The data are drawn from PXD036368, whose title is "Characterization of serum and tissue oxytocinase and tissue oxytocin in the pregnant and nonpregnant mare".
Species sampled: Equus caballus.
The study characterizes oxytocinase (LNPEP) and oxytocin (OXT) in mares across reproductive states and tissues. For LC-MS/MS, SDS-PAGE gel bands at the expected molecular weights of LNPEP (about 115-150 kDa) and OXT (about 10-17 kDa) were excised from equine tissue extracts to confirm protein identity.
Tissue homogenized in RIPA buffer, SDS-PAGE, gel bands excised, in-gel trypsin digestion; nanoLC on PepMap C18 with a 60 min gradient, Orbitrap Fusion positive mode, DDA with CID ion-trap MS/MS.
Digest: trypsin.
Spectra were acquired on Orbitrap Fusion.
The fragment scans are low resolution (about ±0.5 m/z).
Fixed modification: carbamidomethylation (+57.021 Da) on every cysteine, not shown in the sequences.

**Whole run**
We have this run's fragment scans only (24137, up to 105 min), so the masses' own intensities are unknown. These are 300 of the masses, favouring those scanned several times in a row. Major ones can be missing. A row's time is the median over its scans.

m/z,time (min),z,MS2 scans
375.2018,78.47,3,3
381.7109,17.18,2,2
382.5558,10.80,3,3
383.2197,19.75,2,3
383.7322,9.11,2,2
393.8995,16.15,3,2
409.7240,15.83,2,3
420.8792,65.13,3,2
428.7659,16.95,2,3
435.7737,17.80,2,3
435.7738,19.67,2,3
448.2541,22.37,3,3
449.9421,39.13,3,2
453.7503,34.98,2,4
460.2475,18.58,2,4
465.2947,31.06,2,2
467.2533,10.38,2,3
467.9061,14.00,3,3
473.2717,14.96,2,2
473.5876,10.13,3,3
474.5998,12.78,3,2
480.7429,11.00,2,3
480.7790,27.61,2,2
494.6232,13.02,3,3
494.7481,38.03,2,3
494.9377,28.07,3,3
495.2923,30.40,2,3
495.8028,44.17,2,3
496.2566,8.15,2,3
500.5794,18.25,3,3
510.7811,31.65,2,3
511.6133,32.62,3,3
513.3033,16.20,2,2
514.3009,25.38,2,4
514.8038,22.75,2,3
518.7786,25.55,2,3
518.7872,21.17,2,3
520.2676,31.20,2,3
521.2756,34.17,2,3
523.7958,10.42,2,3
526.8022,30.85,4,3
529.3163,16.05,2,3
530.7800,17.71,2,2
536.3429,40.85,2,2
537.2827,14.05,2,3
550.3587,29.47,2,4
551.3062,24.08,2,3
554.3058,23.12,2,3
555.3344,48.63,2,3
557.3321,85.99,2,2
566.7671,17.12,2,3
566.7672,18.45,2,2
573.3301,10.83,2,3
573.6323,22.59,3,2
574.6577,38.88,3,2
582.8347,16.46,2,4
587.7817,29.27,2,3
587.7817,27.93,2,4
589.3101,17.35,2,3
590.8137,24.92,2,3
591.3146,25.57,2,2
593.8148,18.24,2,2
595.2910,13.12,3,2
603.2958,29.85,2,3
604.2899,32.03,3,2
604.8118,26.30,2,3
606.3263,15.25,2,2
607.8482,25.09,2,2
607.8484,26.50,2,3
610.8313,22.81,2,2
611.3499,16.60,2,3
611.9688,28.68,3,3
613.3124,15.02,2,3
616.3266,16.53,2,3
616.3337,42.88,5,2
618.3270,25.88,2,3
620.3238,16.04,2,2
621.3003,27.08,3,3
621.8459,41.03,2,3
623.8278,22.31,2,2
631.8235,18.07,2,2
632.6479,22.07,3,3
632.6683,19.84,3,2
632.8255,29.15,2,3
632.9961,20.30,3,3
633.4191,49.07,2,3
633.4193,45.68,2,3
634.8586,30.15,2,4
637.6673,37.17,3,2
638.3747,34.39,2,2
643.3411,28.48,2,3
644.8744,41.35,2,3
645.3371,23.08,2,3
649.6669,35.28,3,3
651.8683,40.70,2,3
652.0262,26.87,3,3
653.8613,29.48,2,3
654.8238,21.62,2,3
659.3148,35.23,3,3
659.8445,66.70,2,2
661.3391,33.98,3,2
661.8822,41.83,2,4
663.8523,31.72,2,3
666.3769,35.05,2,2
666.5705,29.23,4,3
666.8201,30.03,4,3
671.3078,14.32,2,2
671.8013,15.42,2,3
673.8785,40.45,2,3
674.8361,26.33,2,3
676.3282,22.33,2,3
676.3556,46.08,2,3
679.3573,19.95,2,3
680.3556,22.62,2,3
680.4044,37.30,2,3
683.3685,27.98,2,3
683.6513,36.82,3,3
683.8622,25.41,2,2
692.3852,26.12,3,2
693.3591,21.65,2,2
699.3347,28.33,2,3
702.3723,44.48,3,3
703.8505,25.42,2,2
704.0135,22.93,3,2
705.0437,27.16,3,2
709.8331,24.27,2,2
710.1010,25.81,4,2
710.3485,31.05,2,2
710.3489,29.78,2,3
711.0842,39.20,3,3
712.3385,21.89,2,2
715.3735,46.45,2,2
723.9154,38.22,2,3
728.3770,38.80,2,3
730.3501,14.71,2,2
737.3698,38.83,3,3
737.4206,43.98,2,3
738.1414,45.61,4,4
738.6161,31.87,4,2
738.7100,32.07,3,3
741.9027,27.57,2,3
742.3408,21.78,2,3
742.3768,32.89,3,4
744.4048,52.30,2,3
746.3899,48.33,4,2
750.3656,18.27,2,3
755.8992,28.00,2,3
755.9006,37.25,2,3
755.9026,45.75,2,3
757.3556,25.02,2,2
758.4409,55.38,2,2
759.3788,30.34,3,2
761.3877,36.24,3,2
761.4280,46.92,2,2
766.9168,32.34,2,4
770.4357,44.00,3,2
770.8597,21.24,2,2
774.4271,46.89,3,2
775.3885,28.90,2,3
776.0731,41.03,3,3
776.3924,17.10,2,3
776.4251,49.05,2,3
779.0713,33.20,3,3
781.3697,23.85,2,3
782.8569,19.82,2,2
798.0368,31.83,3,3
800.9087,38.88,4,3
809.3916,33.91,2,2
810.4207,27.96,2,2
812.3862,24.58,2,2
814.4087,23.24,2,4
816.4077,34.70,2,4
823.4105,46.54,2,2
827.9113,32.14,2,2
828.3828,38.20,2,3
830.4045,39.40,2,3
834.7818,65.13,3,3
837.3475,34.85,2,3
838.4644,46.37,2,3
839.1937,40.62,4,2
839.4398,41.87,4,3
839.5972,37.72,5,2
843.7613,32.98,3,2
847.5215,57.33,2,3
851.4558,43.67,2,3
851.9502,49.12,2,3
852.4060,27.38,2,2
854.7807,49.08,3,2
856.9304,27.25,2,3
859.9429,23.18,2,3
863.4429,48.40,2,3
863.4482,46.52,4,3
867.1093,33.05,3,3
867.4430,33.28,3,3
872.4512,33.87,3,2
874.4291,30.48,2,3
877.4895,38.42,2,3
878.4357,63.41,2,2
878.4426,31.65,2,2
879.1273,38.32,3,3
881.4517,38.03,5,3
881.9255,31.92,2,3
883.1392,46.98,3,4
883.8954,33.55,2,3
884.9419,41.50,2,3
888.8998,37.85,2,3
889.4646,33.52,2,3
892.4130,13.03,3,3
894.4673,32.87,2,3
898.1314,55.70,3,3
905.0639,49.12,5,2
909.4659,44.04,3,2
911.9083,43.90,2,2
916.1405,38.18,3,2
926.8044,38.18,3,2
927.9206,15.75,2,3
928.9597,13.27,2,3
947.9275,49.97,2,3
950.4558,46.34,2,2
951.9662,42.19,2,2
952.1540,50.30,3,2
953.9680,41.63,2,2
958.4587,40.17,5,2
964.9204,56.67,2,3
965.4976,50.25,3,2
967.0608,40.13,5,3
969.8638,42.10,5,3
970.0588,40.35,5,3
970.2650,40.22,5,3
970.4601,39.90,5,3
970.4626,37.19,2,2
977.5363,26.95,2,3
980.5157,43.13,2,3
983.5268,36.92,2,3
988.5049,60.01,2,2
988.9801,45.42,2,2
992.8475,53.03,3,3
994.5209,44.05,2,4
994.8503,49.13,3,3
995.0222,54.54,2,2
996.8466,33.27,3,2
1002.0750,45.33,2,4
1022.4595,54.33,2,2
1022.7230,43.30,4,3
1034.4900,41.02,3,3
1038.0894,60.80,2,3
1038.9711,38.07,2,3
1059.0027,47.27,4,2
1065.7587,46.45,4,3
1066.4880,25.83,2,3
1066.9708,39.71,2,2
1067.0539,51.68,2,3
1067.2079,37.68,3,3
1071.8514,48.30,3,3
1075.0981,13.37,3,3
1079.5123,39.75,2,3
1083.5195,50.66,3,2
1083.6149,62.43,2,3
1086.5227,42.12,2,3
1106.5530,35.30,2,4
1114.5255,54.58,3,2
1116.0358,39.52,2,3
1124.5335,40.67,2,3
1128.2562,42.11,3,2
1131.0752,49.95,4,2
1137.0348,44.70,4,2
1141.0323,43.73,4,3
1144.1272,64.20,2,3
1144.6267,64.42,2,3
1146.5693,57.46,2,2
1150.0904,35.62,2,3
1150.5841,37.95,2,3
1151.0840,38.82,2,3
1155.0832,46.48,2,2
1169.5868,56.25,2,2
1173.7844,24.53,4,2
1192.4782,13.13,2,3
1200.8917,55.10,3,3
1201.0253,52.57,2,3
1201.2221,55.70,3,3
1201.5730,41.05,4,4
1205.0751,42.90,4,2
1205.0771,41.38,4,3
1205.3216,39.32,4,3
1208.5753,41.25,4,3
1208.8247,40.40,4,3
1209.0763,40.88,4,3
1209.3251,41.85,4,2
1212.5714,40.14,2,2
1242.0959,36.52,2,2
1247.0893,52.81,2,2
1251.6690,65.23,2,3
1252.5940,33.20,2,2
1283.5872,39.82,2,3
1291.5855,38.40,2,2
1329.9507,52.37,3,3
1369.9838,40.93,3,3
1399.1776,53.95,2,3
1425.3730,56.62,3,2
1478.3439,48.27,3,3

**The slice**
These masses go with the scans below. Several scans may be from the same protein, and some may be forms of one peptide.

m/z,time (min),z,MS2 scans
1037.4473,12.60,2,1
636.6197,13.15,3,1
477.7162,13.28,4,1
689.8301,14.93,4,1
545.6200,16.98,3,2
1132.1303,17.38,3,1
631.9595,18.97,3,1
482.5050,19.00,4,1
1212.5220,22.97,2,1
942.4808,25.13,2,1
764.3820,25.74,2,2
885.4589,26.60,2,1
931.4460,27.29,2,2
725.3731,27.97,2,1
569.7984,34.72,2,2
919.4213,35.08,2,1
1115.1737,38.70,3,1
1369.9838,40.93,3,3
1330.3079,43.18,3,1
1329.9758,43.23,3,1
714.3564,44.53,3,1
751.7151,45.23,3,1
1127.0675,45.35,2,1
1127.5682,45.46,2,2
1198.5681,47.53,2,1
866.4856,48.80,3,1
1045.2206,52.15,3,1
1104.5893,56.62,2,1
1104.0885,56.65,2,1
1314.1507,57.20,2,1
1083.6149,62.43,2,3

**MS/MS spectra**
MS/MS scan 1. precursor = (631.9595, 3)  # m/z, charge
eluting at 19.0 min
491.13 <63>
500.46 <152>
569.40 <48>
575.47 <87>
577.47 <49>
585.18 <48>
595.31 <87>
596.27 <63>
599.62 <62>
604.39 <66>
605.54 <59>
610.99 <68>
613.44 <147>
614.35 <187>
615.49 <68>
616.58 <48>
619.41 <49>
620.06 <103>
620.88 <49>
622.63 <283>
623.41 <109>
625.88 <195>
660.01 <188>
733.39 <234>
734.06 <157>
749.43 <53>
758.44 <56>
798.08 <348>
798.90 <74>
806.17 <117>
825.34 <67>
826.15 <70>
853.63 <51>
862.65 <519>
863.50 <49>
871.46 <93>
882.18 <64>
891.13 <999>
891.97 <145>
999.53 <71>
Labelled peaks: y(10)²⁺ (595.31); y(11)²⁺ (660.01); y(12)²⁺ (733.39); y(13)²⁺ (798.08); y(14)²⁺ (862.65); y(14)³⁺ (575.47); y(15)²⁺ (891.13)
Interpretation: IGEEFEEQTVDGRPCK
Confidence in the match: highly likely, 90%
Alternative assignments: none found

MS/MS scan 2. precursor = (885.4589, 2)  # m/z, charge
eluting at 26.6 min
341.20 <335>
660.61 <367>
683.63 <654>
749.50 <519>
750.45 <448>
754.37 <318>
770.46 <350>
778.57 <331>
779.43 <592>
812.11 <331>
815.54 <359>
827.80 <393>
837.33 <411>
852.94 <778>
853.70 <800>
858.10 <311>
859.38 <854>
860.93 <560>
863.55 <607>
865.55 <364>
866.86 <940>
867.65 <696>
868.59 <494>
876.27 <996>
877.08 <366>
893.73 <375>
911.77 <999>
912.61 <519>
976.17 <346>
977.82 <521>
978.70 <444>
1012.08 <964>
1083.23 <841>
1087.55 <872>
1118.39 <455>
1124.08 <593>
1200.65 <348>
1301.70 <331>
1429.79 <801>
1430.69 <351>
Labelled peaks: y(8) (859.38); y(10) (1087.55); y(11) (1200.65); y(12) (1301.70); y(13) (1429.79); y(15)²⁺ (779.43); b(7) (683.63); b(9) (911.77); y(3) or b(4) (341.20); p-H2O²⁺ (876.27); b(9) iso1 (912.61); y(13) iso1 (1430.69)
Interpretation: VLAGQTLDINM[Oxidation]AGEPKP
Confidence in the match: almost certain, 98%
Alternative assignments: none found

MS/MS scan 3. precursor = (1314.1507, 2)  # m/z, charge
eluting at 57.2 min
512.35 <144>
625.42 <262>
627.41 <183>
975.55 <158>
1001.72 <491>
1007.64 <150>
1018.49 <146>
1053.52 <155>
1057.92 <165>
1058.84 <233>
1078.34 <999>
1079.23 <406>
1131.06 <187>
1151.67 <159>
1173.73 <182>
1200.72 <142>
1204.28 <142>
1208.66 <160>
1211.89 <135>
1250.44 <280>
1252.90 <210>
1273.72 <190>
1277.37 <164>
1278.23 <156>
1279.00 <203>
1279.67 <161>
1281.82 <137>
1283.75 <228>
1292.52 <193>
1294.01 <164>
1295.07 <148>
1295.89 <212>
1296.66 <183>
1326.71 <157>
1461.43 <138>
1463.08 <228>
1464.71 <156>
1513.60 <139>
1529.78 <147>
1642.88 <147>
Labelled peaks: y(9) (1151.67); y(13) (1513.60); y(14) (1642.88); y(17)²⁺ (1001.72); y(18)²⁺ (1057.92); b(5) (512.35); b(6) (625.42); b(11) (1200.72)
Interpretation: LDLVAIPDFESGAM[Oxidation]ENWGLITYR selected as M+1
Confidence in the match: more likely than not, 70%
Alternative assignments: none found

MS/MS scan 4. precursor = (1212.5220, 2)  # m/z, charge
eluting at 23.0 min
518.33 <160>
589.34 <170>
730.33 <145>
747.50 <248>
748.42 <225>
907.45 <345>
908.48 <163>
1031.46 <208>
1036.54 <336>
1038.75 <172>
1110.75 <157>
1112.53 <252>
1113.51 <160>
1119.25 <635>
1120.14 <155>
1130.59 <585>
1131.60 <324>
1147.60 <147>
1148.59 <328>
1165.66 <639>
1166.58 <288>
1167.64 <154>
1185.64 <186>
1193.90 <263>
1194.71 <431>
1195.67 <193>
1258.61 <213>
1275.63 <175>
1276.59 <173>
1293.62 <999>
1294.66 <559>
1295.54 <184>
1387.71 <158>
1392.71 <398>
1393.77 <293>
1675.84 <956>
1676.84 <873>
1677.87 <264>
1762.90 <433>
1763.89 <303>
Labelled peaks: y(4) (518.33); y(5) (589.34); y(7) (747.50); y(8) (907.45); y(9) (1036.54); y(10) (1165.66); y(11) (1293.62); y(12) (1392.71); y(14) (1675.84); y(15) (1762.90); y(19)²⁺ (1119.25); b(7) (748.42); b(9) (1031.46); b(10) (1130.59); b(11) (1258.61); b(12) (1387.71); y(10)-H2O (1147.60); y(10)-NH3 (1148.59); y(11)-H2O (1275.63); b(7)-H2O (730.33); b(10)-H2O (1112.53); y(8) iso1 (908.48); b(10) iso1 (1131.60); y(10) iso1 (1166.58); y(11) iso1 (1294.66); y(12) iso1 (1393.77); y(15) iso1 (1763.89)
Interpretation: SVCQGESPWVQEECGTAQQSR selected as M+1
Confidence in the match: almost certain, 99%
Alternative assignments: none found

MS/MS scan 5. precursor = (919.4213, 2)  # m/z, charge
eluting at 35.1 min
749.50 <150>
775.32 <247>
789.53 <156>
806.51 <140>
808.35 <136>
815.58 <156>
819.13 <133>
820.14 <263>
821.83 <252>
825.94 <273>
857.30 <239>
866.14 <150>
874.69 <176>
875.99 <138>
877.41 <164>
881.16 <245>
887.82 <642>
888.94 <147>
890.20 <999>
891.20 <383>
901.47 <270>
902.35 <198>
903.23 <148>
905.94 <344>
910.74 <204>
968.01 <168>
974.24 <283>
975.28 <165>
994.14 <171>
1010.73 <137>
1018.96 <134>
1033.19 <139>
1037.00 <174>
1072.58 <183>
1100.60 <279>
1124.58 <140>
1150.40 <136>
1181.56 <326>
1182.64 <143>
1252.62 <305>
Labelled peaks: none
Interpretation: none found

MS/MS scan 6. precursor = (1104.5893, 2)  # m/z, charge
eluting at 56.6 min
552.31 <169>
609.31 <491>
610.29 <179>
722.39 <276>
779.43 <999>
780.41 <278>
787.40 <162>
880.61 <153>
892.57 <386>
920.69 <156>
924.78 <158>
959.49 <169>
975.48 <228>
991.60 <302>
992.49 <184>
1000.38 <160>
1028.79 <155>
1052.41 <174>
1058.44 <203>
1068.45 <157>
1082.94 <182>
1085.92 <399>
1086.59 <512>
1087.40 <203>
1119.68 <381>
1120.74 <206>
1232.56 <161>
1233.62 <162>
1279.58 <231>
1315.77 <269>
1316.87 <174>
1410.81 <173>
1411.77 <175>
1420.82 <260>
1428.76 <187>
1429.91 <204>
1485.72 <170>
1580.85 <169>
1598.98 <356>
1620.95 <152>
Labelled peaks: y(4) (552.31); y(5) (609.31); y(6) (722.39); y(7) (779.43); y(8) (892.57); y(9) (991.60); y(10) (1119.68); y(13) (1420.82); y(15) (1620.95); b(7) (787.40); b(9) (975.48); b(12) (1315.77); b(13) (1428.76); b(14) (1485.72); b(15) (1598.98); b(13)-H2O (1410.81); b(13)-NH3 (1411.77); b(15)-H2O (1580.85); y(5) iso1 (610.29); y(7) iso1 (780.41); y(9) iso1 (992.49); y(10) iso1 (1120.74); b(12) iso1 (1316.87); b(13) iso1 (1429.91)
Interpretation: VWDSVSLSTLQVIGLGTFER selected as M+1
Confidence in the match: almost certain, 99%
Alternative assignments: none found

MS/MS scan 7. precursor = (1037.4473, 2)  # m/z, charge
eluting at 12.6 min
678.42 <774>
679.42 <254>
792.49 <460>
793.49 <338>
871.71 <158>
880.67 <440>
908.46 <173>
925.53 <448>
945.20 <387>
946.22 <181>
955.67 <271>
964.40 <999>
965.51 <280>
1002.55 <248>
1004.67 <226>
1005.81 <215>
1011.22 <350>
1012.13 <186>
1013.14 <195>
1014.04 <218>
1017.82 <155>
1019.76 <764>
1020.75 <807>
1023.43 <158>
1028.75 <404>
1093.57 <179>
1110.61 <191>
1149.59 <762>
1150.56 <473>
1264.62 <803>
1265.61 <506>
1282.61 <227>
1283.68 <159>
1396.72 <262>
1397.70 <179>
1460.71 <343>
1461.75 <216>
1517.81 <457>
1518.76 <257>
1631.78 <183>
Labelled peaks: y(7) (678.42); y(8) (792.49); y(10) (964.40); y(12) (1149.59); y(13) (1264.62); y(15) (1460.71); y(16) (1517.81); y(17) (1631.78); y(18)²⁺ (880.67); y(19)²⁺ (945.20); b(9) (925.53); b(11) (1110.61); b(13) (1282.61); b(14) (1396.72); y(18)-H2O²⁺ (871.71); b(9)-NH3 (908.46); b(11)-NH3 (1093.57); p-H2O²⁺ (1028.75); y(7) iso1 (679.42); y(12) iso1 (1150.56); y(13) iso1 (1265.61); b(13) iso1 (1283.68); b(14) iso1 (1397.70); y(15) iso1 (1461.75); y(16) iso1 (1518.76)
Interpretation: NAEQNGPVDGQGDNPGPHAAE
Confidence in the match: almost certain, 99%
Alternative assignments: none found

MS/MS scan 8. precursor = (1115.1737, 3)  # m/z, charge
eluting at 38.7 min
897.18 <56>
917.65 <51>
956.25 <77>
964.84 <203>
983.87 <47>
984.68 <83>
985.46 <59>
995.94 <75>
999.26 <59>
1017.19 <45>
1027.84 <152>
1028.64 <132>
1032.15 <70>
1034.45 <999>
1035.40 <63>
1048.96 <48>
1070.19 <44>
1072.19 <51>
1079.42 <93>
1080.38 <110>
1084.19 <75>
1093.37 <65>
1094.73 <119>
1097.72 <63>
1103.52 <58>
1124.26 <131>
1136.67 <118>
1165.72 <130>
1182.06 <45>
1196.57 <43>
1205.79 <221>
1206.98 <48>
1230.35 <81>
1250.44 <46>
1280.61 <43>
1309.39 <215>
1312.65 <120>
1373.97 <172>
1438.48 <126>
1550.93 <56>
Labelled peaks: y(17)²⁺ (917.65); y(19)²⁺ (1027.84); y(20)²⁺ (1084.19); y(21)²⁺ (1165.72); y(22)²⁺ (1230.35); y(23)²⁺ (1280.61); y(24)²⁺ (1309.39); y(25)²⁺ (1373.97); y(26)²⁺ (1438.48); y(28)²⁺ (1550.93)
Interpretation: ENPQEEGTEYLGYSAELSSEGILGDRNEEK
Confidence in the match: highly likely, 90%
Alternative assignments: none found

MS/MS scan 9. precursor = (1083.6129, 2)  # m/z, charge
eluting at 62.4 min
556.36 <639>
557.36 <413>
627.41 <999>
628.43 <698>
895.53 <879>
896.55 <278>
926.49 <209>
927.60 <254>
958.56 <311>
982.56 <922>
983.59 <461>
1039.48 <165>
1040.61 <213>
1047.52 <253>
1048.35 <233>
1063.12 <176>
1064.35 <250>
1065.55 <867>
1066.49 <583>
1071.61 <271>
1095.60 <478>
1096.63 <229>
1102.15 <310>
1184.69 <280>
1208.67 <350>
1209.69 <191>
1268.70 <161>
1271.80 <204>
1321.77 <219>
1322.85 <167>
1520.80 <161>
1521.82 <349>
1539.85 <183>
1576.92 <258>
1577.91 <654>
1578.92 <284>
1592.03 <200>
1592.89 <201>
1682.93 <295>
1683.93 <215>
Labelled peaks: y(7) (895.53); y(8) (982.56); y(9) (1095.60); y(10) (1208.67); y(11) (1321.77); y(14) (1682.93); b(9) (958.56); b(10) (1071.61); b(11) (1184.69); b(12) (1271.80); y(7) iso1 (896.55); y(8) iso1 (983.59); y(9) iso1 (1096.63); y(10) iso1 (1209.69); y(11) iso1 (1322.85); y(14) iso1 (1683.93)
Interpretation: LGLISPTYLILSPEAFLYR
Confidence in the match: highly likely, 90%
Alternative assignments: none found

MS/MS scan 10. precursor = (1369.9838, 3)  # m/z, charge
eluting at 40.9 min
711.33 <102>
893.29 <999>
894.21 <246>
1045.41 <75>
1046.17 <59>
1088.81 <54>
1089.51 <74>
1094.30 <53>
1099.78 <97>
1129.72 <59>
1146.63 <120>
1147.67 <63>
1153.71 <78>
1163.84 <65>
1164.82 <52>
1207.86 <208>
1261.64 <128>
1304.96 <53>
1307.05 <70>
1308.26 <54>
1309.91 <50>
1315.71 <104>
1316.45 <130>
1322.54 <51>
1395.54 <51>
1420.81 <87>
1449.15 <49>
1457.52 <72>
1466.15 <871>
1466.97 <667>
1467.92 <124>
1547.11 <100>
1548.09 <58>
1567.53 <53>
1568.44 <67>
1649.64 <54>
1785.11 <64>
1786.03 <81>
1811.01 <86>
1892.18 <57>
Labelled peaks: none
Interpretation: none found

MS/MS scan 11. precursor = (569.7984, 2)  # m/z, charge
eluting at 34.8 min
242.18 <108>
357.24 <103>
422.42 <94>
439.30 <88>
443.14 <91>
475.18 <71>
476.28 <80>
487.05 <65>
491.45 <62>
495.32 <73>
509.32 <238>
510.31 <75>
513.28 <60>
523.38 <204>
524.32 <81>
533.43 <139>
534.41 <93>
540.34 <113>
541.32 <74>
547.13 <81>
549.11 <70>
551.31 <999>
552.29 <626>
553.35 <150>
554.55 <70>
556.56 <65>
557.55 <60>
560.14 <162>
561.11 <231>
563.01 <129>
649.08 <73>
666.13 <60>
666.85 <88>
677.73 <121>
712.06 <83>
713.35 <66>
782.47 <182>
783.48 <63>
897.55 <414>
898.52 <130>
Labelled peaks: none
Interpretation: no confident match

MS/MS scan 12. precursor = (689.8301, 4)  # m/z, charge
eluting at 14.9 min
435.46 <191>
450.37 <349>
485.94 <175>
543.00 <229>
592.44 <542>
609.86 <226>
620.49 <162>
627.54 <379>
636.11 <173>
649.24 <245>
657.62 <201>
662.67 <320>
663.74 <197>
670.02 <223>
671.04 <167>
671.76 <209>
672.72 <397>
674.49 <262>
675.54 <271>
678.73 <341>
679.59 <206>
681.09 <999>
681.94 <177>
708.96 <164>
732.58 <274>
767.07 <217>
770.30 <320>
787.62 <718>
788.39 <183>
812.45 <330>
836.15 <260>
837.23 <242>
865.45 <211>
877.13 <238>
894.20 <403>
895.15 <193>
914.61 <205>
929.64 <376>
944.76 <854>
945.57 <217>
Labelled peaks: y(7) (675.54); y(8) (812.45); y(9)²⁺ (450.37); y(15)²⁺ (787.62); y(17)²⁺ (894.20); y(18)²⁺ (944.76); b(7) (770.30); b(8)²⁺ (435.46); b(9)²⁺ (485.94); b(10)²⁺ (543.00); b(11)²⁺ (592.44); b(12)²⁺ (636.11); b(17)²⁺ (929.64); b(18)³⁺ (649.24)
Interpretation: YSAHSSHVTNVSFTHSDSHLISTGGK
Confidence in the match: almost certain, 99%
Alternative assignments: none found

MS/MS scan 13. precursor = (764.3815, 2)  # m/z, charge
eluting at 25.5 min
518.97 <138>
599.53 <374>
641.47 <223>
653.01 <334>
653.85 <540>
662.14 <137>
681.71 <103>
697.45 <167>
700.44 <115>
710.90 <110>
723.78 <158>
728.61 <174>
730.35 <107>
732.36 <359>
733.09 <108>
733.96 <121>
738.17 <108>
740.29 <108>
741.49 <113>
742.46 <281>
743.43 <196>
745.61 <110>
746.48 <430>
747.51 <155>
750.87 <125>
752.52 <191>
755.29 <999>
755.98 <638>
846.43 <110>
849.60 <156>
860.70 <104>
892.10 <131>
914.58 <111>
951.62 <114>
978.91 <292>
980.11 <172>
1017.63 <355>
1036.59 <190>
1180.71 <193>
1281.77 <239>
Labelled peaks: y(7) (742.46); y(10) (1017.63); y(11) (1180.71); y(12) (1281.77); y(12)²⁺ (641.47); b(6)-H2O (697.45); p-H2O²⁺ (755.29)
Interpretation: M[Oxidation]VTYGM[Oxidation]ANLLTGPK
Confidence in the match: highly likely, 90%
Alternative assignments: none found

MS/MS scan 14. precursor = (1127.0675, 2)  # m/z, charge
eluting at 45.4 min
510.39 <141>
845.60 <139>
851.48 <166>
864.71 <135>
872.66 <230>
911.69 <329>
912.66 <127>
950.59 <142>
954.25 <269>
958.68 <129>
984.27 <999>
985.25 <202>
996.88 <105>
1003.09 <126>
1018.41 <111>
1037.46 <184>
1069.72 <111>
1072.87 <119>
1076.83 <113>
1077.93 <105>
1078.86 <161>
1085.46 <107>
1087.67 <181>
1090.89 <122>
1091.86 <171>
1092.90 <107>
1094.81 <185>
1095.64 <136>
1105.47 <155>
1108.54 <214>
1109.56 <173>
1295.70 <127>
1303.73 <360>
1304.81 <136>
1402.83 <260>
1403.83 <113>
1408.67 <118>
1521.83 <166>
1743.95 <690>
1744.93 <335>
Labelled peaks: y(7) (845.60); y(8) (958.68); y(9) (1087.67); y(11) (1303.73); y(12) (1402.83); y(15) (1743.95); y(15)²⁺ (872.66); y(16)²⁺ (954.25); y(18)²⁺ (1091.86); b(4) (510.39); b(7) (851.48); b(8) (950.59); b(9) (1037.46); b(11) (1295.70); b(12) (1408.67); b(13) (1521.83); y(9)-H2O (1069.72); y(11) iso1 (1304.81); y(12) iso1 (1403.83); y(15) iso1 (1744.93)
Interpretation: AKFYPEDVSEELIQDITQK
Confidence in the match: almost certain, 99%
Alternative assignments: none found

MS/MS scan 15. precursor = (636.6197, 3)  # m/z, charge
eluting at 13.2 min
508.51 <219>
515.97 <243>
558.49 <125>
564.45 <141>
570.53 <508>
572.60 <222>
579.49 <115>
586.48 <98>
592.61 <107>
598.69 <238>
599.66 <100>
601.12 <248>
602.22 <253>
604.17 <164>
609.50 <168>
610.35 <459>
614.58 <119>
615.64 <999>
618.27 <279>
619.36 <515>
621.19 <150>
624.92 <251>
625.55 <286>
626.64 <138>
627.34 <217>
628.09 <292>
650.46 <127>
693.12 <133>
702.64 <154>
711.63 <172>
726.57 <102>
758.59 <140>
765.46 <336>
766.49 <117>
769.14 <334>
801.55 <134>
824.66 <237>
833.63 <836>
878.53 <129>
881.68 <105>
Labelled peaks: y(5) (579.49); y(6) (650.46); y(7) (765.46); y(8) (878.53); y(12)²⁺ (711.63); y(13)²⁺ (769.14); y(14)²⁺ (833.63); b(5) (615.64); b(8)²⁺ (515.97); b(9)²⁺ (572.60); b(13)²⁺ (758.59); b(15)²⁺ (881.68); y(4) or y(9)²⁺ (508.51); y(7) iso1 (766.49)
Interpretation: NKEDQYDHLDAADM[Oxidation]VK
Confidence in the match: almost certain, 99%
Alternative assignments: none found

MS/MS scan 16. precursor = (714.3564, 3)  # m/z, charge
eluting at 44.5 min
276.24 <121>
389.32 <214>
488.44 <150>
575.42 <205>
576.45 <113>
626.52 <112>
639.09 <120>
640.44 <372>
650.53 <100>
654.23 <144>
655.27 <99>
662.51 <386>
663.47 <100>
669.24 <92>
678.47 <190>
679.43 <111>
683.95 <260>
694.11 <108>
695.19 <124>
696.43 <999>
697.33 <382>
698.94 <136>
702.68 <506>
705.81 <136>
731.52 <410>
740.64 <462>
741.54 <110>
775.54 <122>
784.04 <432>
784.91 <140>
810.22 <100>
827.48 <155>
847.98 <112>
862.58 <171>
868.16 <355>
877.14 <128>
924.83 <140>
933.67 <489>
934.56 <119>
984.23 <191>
Labelled peaks: y(2) (276.24); y(3) (389.32); y(4) (488.44); y(5) (575.42); y(6) (662.51); y(7) (775.54); y(8) (862.58); b(12)²⁺ (683.95); b(13)²⁺ (740.64); b(14)²⁺ (784.04); b(15)²⁺ (827.48); b(16)²⁺ (877.14); b(17)²⁺ (933.67); b(18)²⁺ (984.23); b(13)-H2O²⁺ (731.52); b(16)-H2O²⁺ (868.16); b(6) or b(11)²⁺ (640.44); y(6) iso1 (663.47)
Interpretation: DVDGRPVDDYFSLSSVLTR
Confidence in the match: almost certain, 99%
Alternative assignments: none found

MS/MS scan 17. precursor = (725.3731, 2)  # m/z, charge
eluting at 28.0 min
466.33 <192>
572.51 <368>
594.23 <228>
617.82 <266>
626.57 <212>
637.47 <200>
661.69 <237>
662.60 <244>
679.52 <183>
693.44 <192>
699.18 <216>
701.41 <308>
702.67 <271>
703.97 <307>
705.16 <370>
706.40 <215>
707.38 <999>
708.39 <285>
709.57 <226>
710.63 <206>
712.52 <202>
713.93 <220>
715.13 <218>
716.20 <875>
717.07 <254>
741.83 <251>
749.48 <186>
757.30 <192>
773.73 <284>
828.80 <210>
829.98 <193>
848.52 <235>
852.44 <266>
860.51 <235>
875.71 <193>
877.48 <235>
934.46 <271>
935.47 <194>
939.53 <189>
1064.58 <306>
Labelled peaks: y(5) (572.51); y(6) (701.41); y(7) (848.52); y(9) (1064.58); y(11)²⁺ (617.82); b(8) (877.48); p-H2O²⁺ (716.20)
Interpretation: TIAVTDFEPTQAR selected as M+1
Confidence in the match: more likely than not, 75%
Alternative assignments: none found

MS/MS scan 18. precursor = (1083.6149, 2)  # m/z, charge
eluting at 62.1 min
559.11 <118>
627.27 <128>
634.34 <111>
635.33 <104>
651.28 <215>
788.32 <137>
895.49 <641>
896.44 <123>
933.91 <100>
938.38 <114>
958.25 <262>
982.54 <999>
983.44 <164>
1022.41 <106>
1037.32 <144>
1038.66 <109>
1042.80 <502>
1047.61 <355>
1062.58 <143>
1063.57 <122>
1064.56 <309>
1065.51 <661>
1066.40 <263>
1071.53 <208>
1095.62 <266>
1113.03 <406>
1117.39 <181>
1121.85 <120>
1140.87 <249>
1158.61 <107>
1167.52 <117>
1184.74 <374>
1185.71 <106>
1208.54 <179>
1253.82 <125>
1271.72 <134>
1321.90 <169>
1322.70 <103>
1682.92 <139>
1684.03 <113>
Same precursor as scan 9 and at about the same time. Shared peaks include that scan's b(11), b(12), y(7), y(8), y(9), y(10), y(11) and y(14).
Labelled peaks: y(7) (895.49); y(8) (982.54); y(9) (1095.62); y(10) (1208.54); y(11) (1321.90); y(14) (1682.92); b(10) (1071.53); b(11) (1184.74); b(12) (1271.72); y(5)-H2O (651.28); b(12)-H2O (1253.82); y(7) iso1 (896.44); y(8) iso1 (983.44); b(11) iso1 (1185.71); y(14) iso1 (1684.03)
Interpretation: LGLISPTYLILSPEAFLYR
Confidence in the match: highly likely, 90%
Alternative assignments: none found

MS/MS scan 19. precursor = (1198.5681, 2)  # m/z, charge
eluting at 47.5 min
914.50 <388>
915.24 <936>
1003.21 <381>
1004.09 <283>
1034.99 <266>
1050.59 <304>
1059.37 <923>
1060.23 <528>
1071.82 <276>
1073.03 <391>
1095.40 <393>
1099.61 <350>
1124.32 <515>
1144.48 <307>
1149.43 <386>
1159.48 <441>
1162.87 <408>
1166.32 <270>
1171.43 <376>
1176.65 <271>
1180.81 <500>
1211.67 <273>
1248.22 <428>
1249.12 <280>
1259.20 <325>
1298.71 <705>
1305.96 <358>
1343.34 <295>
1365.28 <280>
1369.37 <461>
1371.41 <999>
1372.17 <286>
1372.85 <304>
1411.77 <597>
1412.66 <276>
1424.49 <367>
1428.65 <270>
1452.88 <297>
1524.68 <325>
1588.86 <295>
Labelled peaks: y(9) (1050.59); y(11) (1298.71); y(12) (1411.77); y(13) (1524.68); y(12) iso1 (1412.66)
Interpretation: ELTNDGELILTM[Oxidation]TADDIVCTR
Confidence in the match: about even, 60%
Alternative assignments: none found

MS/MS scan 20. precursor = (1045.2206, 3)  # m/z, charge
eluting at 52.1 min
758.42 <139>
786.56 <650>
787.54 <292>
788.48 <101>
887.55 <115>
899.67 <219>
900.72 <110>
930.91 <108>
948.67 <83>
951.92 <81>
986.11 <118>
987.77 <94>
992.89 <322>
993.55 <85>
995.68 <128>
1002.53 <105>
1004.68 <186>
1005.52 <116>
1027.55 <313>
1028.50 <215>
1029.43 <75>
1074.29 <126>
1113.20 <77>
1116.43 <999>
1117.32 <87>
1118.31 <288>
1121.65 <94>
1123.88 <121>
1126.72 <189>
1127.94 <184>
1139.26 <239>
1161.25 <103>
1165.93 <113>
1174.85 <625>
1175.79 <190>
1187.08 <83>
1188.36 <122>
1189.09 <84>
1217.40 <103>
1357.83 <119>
Labelled peaks: y(8) (786.56); y(9) (899.67); y(10) (1027.55); y(11) (1126.72); b(18)²⁺ (1004.68); b(20)²⁺ (1118.31); b(21)²⁺ (1174.85); b(18)-H2O²⁺ (995.68); y(8) iso1 (787.54); y(9) iso1 (900.72); y(10) iso1 (1028.50)
Interpretation: AFSDPFVEAEKPNLAYDIVQLPTGLTGIK
Confidence in the match: about even, 60%
Alternative assignments: none found

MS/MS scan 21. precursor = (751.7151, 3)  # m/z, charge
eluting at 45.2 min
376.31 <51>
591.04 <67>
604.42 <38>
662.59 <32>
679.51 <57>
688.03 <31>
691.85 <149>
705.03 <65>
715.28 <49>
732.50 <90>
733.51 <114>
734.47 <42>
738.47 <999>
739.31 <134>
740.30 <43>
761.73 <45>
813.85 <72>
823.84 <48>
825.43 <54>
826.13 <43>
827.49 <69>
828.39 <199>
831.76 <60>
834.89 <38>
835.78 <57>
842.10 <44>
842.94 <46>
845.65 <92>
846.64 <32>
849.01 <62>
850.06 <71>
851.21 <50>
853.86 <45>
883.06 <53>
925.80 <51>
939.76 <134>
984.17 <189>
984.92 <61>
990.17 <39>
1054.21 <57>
Labelled peaks: y(3) (376.31); y(5) (604.42); y(6) (732.50); y(7) (845.65); b(12)²⁺ (705.03); b(15)²⁺ (883.06); b(16)²⁺ (939.76); b(17)²⁺ (990.17); b(18)²⁺ (1054.21); y(7)-H2O (827.49); y(7)-NH3 (828.39); y(7) iso1 (846.64)
Interpretation: AKFYPEDVSEELIQDITQK
Confidence in the match: almost certain, 99%
Alternative assignments: none found

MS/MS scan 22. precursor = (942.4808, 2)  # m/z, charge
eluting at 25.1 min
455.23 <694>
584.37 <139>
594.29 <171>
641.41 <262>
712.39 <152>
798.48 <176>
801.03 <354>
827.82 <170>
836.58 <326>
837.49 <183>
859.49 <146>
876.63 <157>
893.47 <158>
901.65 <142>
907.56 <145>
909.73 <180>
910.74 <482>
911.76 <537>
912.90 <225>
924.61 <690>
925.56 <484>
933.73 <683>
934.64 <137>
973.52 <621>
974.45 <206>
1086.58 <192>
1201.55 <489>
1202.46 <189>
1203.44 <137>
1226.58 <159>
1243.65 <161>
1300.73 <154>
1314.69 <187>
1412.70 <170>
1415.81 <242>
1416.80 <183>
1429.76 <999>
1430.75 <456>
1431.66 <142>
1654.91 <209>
Against scan 2, the neutral mass is about 114.04 Da heavier. Recurring here: that scan's b(9). Moved by the same mass, divided by the ion's charge: scan 2's y(8) to 973.52 (y(9) here), y(10) to 1201.55 (y(11) here), y(11) to 1314.69 (y(12) here), y(12) to 1415.81 (y(13) here), y(15)²⁺ to 836.58 (y(16)²⁺ here).
Labelled peaks: y(4) (455.23); y(5) (584.37); y(6) (641.41); y(7) (712.39); y(8) (859.49); y(9) (973.52); y(10) (1086.58); y(11) (1201.55); y(12) (1314.69); y(13) (1415.81); y(15)²⁺ (801.03); y(16)²⁺ (836.58); b(8) (798.48); b(9) (911.76); b(12) (1243.65); b(13) (1300.73); b(14) (1429.76); b(16) (1654.91); b(17)²⁺ (876.63); b(12)-NH3 (1226.58); b(14)-NH3 (1412.70); p-H2O²⁺ (933.73); b(9) iso1 (912.90); y(9) iso1 (974.45); y(11) iso1 (1202.46); y(13) iso1 (1416.80); b(14) iso1 (1430.75)
Interpretation: VLAGQTLDINM[Oxidation]AGEPKPN
Confidence in the match: almost certain, 99%
Alternative assignments: none found

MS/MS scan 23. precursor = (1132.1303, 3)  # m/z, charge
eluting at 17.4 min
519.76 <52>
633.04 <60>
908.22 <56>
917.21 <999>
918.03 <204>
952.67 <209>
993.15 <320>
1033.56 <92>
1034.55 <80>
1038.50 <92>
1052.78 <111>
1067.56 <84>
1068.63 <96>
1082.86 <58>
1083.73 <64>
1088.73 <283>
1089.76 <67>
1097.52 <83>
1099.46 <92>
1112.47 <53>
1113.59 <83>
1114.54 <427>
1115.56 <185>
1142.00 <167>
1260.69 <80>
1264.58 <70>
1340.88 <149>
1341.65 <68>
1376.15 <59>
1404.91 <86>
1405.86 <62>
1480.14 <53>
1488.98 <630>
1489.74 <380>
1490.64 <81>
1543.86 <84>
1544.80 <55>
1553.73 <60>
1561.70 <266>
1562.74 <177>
Labelled peaks: y(10) (1038.50); y(10)²⁺ (519.76); y(12) (1264.58); y(12)²⁺ (633.04); y(18)²⁺ (917.21); y(19)²⁺ (952.67); y(21)²⁺ (1052.78); y(25)²⁺ (1260.69); y(26)²⁺ (1340.88); y(27)²⁺ (1376.15); y(28)²⁺ (1404.91); y(30)²⁺ (1488.98); y(30)³⁺ (993.15); b(16) (1561.70); b(16) iso1 (1562.74)
Interpretation: GACEPAGACSEEAAEAPPEASSPEPGDSHEDGPK selected as M+1
Confidence in the match: highly likely, 90%
Alternative assignments: none found

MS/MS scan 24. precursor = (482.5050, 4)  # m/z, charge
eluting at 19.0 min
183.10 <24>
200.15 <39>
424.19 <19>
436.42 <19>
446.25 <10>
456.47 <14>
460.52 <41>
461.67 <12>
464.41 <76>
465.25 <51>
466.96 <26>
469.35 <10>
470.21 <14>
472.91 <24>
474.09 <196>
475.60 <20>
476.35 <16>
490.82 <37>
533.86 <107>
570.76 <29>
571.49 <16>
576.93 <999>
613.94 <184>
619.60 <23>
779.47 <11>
Labelled peaks: y(13)³⁺ (490.82); y(14)³⁺ (533.86); y(15)³⁺ (576.93); y(16)³⁺ (619.60); b(2) (200.15); b(8)²⁺ (464.41); b(2)-NH3 (183.10)
Interpretation: AQEEAERLEADRVAALR
Confidence in the match: almost certain, 98%
Alternative assignments: none found

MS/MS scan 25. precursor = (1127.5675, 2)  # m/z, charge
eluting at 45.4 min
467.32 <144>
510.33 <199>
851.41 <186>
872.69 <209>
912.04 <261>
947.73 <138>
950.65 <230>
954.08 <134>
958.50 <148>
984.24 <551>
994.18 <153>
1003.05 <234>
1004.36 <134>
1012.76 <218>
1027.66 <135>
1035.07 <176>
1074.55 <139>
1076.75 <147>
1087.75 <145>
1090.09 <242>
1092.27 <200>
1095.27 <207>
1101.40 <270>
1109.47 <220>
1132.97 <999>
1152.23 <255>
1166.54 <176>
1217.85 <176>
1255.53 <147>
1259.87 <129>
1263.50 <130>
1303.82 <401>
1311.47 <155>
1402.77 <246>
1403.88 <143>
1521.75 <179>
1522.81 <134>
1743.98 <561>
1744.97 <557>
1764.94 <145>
Labelled peaks: y(8) (958.50); y(9) (1087.75); y(11) (1303.82); y(12) (1402.77); y(15) (1743.98); y(15)²⁺ (872.69); y(16)²⁺ (954.08); y(17)²⁺ (1027.66); b(4) (510.33); b(7) (851.41); b(8) (950.65); b(10) (1166.54); b(13) (1521.75); b(15) (1764.94); y(12) iso1 (1403.88); b(13) iso1 (1522.81); y(15) iso1 (1744.97)
Interpretation: AKFYPEDVSEELIQDITQK selected as M+1
Confidence in the match: almost certain, 99%
Alternative assignments: none found

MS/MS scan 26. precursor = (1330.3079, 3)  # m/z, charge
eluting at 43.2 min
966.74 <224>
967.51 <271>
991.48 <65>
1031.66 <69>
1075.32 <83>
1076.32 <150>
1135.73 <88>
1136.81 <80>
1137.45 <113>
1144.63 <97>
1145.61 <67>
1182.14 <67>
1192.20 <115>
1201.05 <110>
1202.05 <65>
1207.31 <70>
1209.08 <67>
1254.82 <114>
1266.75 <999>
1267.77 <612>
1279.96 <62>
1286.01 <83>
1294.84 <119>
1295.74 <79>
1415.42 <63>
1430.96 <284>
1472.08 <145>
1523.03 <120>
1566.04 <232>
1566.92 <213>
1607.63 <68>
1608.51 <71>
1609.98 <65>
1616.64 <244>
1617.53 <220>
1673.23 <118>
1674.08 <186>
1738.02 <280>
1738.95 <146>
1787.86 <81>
Labelled peaks: y(14) (1738.02); y(16)²⁺ (966.74); y(18)²⁺ (1075.32); b(11)-NH3 (1144.63); b(11)-NH3 iso1 (1145.61); y(14) iso1 (1738.95)
Interpretation: EVSTVELTSTNLEWLHGCPPPYHTFEEPTYVNLK selected as M+1
Confidence in the match: less likely, 25%
Alternative assignments: EVSTVELTSTNLEWLHGCPPPYHTFEEPTYVN[Deamidated]LK (less likely, 15%); EVSTVELTSTN[Deamidated]LEWLHGCPPPYHTFEEPTYVNLK (less likely, 15%)

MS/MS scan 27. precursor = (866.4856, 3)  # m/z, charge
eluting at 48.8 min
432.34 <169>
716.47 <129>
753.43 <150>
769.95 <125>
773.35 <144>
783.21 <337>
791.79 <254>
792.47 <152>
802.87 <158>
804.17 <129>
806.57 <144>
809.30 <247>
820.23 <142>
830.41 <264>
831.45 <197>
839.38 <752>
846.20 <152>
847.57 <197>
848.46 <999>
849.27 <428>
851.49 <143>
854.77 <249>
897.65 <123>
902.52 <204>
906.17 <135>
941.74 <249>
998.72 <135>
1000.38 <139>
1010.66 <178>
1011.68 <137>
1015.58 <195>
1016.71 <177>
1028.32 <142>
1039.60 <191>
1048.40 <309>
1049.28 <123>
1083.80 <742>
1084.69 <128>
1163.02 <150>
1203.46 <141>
Labelled peaks: y(4) (432.34); y(7) (716.47); y(9) (902.52); y(10) (1015.58); y(23)³⁺ (753.43); b(18)²⁺ (848.46); b(19)²⁺ (906.17); b(20)²⁺ (941.74); b(21)²⁺ (998.72); b(22)²⁺ (1048.40); b(23)²⁺ (1083.80); b(25)²⁺ (1163.02); b(17)-H2O²⁺ (783.21)
Interpretation: GLLGPLELHPAGAVASVLDANVAGTVR
Confidence in the match: highly likely, 90%
Alternative assignments: none found

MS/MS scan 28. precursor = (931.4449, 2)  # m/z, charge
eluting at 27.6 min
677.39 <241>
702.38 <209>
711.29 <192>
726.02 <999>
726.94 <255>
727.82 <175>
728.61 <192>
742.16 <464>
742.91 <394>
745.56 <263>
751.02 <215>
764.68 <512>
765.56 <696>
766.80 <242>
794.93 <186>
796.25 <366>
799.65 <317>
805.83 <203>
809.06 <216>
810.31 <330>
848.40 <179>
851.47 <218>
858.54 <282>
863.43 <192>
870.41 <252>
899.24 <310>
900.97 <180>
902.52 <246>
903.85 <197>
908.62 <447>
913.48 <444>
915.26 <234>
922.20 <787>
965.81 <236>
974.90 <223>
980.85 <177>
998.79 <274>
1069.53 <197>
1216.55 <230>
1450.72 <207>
Labelled peaks: none
Interpretation: unassigned

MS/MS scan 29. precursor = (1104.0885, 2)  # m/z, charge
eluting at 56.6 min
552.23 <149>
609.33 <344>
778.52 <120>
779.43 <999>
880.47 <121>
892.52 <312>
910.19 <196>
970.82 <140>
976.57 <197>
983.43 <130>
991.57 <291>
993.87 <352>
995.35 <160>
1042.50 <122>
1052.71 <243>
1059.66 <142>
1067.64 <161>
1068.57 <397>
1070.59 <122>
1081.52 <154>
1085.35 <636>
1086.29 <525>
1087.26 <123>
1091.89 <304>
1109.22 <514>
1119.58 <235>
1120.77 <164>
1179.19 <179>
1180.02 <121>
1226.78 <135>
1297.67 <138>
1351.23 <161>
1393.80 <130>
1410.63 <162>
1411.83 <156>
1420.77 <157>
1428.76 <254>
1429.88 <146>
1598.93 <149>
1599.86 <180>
Labelled peaks: y(4) (552.23); y(5) (609.33); y(7) (779.43); y(8) (892.52); y(9) (991.57); y(10) (1119.58); y(13) (1420.77); b(13) (1428.76); b(15) (1598.93); b(10)-H2O (1070.59); b(12)-H2O (1297.67); y(10) iso1 (1120.77); b(13) iso1 (1429.88); b(15) iso1 (1599.86)
Interpretation: VWDSVSLSTLQVIGLGTFER
Confidence in the match: highly likely, 90%
Alternative assignments: none found

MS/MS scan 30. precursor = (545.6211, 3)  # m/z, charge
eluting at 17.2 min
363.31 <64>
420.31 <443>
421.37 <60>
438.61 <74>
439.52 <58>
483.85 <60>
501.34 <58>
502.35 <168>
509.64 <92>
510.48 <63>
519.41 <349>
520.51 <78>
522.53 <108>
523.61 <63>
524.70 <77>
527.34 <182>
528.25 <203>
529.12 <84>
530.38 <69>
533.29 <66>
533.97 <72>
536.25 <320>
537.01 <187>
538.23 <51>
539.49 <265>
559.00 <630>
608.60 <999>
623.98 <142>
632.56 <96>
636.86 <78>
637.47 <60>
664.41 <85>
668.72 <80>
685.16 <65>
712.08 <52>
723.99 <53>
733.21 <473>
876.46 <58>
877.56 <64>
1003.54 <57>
Labelled peaks: y(3) (363.31); y(4) (420.31); y(5) (519.41); y(6) (632.56); y(14)²⁺ (733.21); b(10) (1003.54); b(11)²⁺ (559.00); b(12)²⁺ (608.60); b(13)²⁺ (636.86); y(5)-H2O (501.34); y(12)-H2O²⁺ (623.98); b(6)-NH3 (539.49); b(10)²⁺ or y(5)-NH3 (502.35); y(4) iso1 (421.37); y(5) iso1 (520.51)
Interpretation: AVAEGKGDQFLVGTSR
Confidence in the match: highly likely, 90%
Alternative assignments: none found

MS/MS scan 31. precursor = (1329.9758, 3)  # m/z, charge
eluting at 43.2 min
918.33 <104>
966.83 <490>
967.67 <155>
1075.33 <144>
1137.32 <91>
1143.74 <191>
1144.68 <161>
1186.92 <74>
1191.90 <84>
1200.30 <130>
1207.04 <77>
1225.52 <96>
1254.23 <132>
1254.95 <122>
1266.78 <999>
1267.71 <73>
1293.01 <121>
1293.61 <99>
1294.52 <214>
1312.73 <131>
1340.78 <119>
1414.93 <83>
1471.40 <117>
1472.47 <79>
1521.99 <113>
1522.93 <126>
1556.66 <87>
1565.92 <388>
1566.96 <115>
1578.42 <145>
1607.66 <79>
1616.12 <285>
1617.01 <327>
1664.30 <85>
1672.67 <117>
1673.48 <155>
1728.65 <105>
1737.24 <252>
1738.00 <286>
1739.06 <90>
Labelled peaks: y(11) (1340.78); y(16)²⁺ (966.83); y(18)²⁺ (1075.33); y(19)²⁺ (1143.74); y(20)²⁺ (1200.30); y(21)²⁺ (1293.01); y(24)²⁺ (1471.40); y(25)²⁺ (1521.99); y(27)²⁺ (1616.12); y(28)²⁺ (1672.67); y(29)²⁺ (1737.24); y(32)³⁺ (1254.23)
Interpretation: EVSTVELTSTNLEWLHGCPPPYHTFEEPTYVNLK
Confidence in the match: highly likely, 90%
Alternative assignments: none found

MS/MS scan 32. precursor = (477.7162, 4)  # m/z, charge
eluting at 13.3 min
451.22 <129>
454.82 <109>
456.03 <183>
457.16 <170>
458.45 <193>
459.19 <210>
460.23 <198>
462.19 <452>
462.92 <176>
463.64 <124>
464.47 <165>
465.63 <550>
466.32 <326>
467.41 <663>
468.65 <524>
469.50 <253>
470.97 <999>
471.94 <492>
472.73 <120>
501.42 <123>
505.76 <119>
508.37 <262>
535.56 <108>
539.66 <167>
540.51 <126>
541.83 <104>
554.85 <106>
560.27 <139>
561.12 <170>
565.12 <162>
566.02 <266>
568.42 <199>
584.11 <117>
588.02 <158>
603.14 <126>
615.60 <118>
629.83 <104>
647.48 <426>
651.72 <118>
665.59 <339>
Labelled peaks: y(10)²⁺ (566.02); y(11)²⁺ (647.48); b(10)²⁺ (629.83); b(11)²⁺ (665.59); y(4) or y(9)²⁺ (508.37)
Interpretation: NKEDQYDHLDAADM[Oxidation]VK
Confidence in the match: almost certain, 98%
Alternative assignments: none found

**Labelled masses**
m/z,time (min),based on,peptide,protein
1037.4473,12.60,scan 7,NAEQNGPVDGQGDNPGPHAAE,HSPA4
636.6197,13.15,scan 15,NKEDQYDHLDAADM[Oxidation]VK,HSPA4
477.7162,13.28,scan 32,NKEDQYDHLDAADM[Oxidation]VK,HSPA4
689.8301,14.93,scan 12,YSAHSSHVTNVSFTHSDSHLISTGGK,EML4
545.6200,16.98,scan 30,AVAEGKGDQFLVGTSR,EML4
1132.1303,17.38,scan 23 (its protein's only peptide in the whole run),GACEPAGACSEEAAEAPPEASSPEPGDSHEDGPK selected as M+1,SAFB (rests on one peptide)
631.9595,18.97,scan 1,IGEEFEEQTVDGRPCK,Cellular retinoic acid binding protein 2 (A0A9L0SF36)
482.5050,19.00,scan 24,AQEEAERLEADRVAALR,EZR
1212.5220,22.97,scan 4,SVCQGESPWVQEECGTAQQSR selected as M+1,ENPP3
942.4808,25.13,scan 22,VLAGQTLDINM[Oxidation]AGEPKPN,RALY heterogeneous nuclear ribonucleoprotein (A0A3Q2GTQ1)
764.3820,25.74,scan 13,M[Oxidation]VTYGM[Oxidation]ANLLTGPK,VAT1
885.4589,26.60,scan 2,VLAGQTLDINM[Oxidation]AGEPKP,RALY heterogeneous nuclear ribonucleoprotein (A0A3Q2GTQ1)
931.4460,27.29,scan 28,not assigned,-
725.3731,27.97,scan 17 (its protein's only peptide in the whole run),TIAVTDFEPTQAR selected as M+1 (uncertain),"ERAP2, if the peptide is right (rests on one peptide)"
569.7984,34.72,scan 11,not assigned,-
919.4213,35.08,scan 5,not assigned,-
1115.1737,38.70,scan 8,ENPQEEGTEYLGYSAELSSEGILGDRNEEK,EZR
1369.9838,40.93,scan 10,not assigned,-
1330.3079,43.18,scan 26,EVSTVELTSTNLEWLHGCPPPYHTFEEPTYVNLK selected as M+1 (only a guess),"MT-CO1, if the peptide is right"
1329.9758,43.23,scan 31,EVSTVELTSTNLEWLHGCPPPYHTFEEPTYVNLK,MT-CO1
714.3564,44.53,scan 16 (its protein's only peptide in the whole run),DVDGRPVDDYFSLSSVLTR,DHRS1 (rests on one peptide)
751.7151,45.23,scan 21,AKFYPEDVSEELIQDITQK,EZR
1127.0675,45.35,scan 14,AKFYPEDVSEELIQDITQK,EZR
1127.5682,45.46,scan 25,AKFYPEDVSEELIQDITQK selected as M+1,EZR
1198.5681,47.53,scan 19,ELTNDGELILTM[Oxidation]TADDIVCTR (uncertain),"Cellular retinoic acid binding protein 2 (A0A9L0SF36), if the peptide is right"
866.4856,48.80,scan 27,GLLGPLELHPAGAVASVLDANVAGTVR,HSD17B1
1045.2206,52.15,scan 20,AFSDPFVEAEKPNLAYDIVQLPTGLTGIK (uncertain),"HSPA4, if the peptide is right"
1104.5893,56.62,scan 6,VWDSVSLSTLQVIGLGTFER selected as M+1,EML4
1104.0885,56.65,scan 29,VWDSVSLSTLQVIGLGTFER,EML4
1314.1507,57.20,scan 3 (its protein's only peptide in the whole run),LDLVAIPDFESGAM[Oxidation]ENWGLITYR selected as M+1 (uncertain),"ERAP2, if the peptide is right (rests on one peptide)"
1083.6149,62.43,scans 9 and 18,LGLISPTYLILSPEAFLYR,DERL1

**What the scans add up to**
- Scans 2 and 22: 2 peptides of RALY heterogeneous nuclear ribonucleoprotein (LOC111772162, A0A3Q2GTQ1). These scans cover residues 119-136 of its 339 residues.
- Scans 6, 12, 29 and 30: 3 peptides of Echinoderm microtubule-associated protein-like 4 (EML4, A0A9L0RAN3). These scans cover residues 377-396, 589-604 and 862-887 of its 1013 residues.
- Scans 7, 15 and 32: 2 peptides of Heat shock 70 kDa protein 4 (HSPA4, F6YZJ4). These scans cover residues 718-733 and 799-819 of its 840 residues. Scan 20 may belong here too.
- Scans 8, 14, 21, 24 and 25: 3 peptides of Ezrin (EZR, F7BPT4). These scans cover residues 160-178, 460-476 and 565-594 of its 664 residues.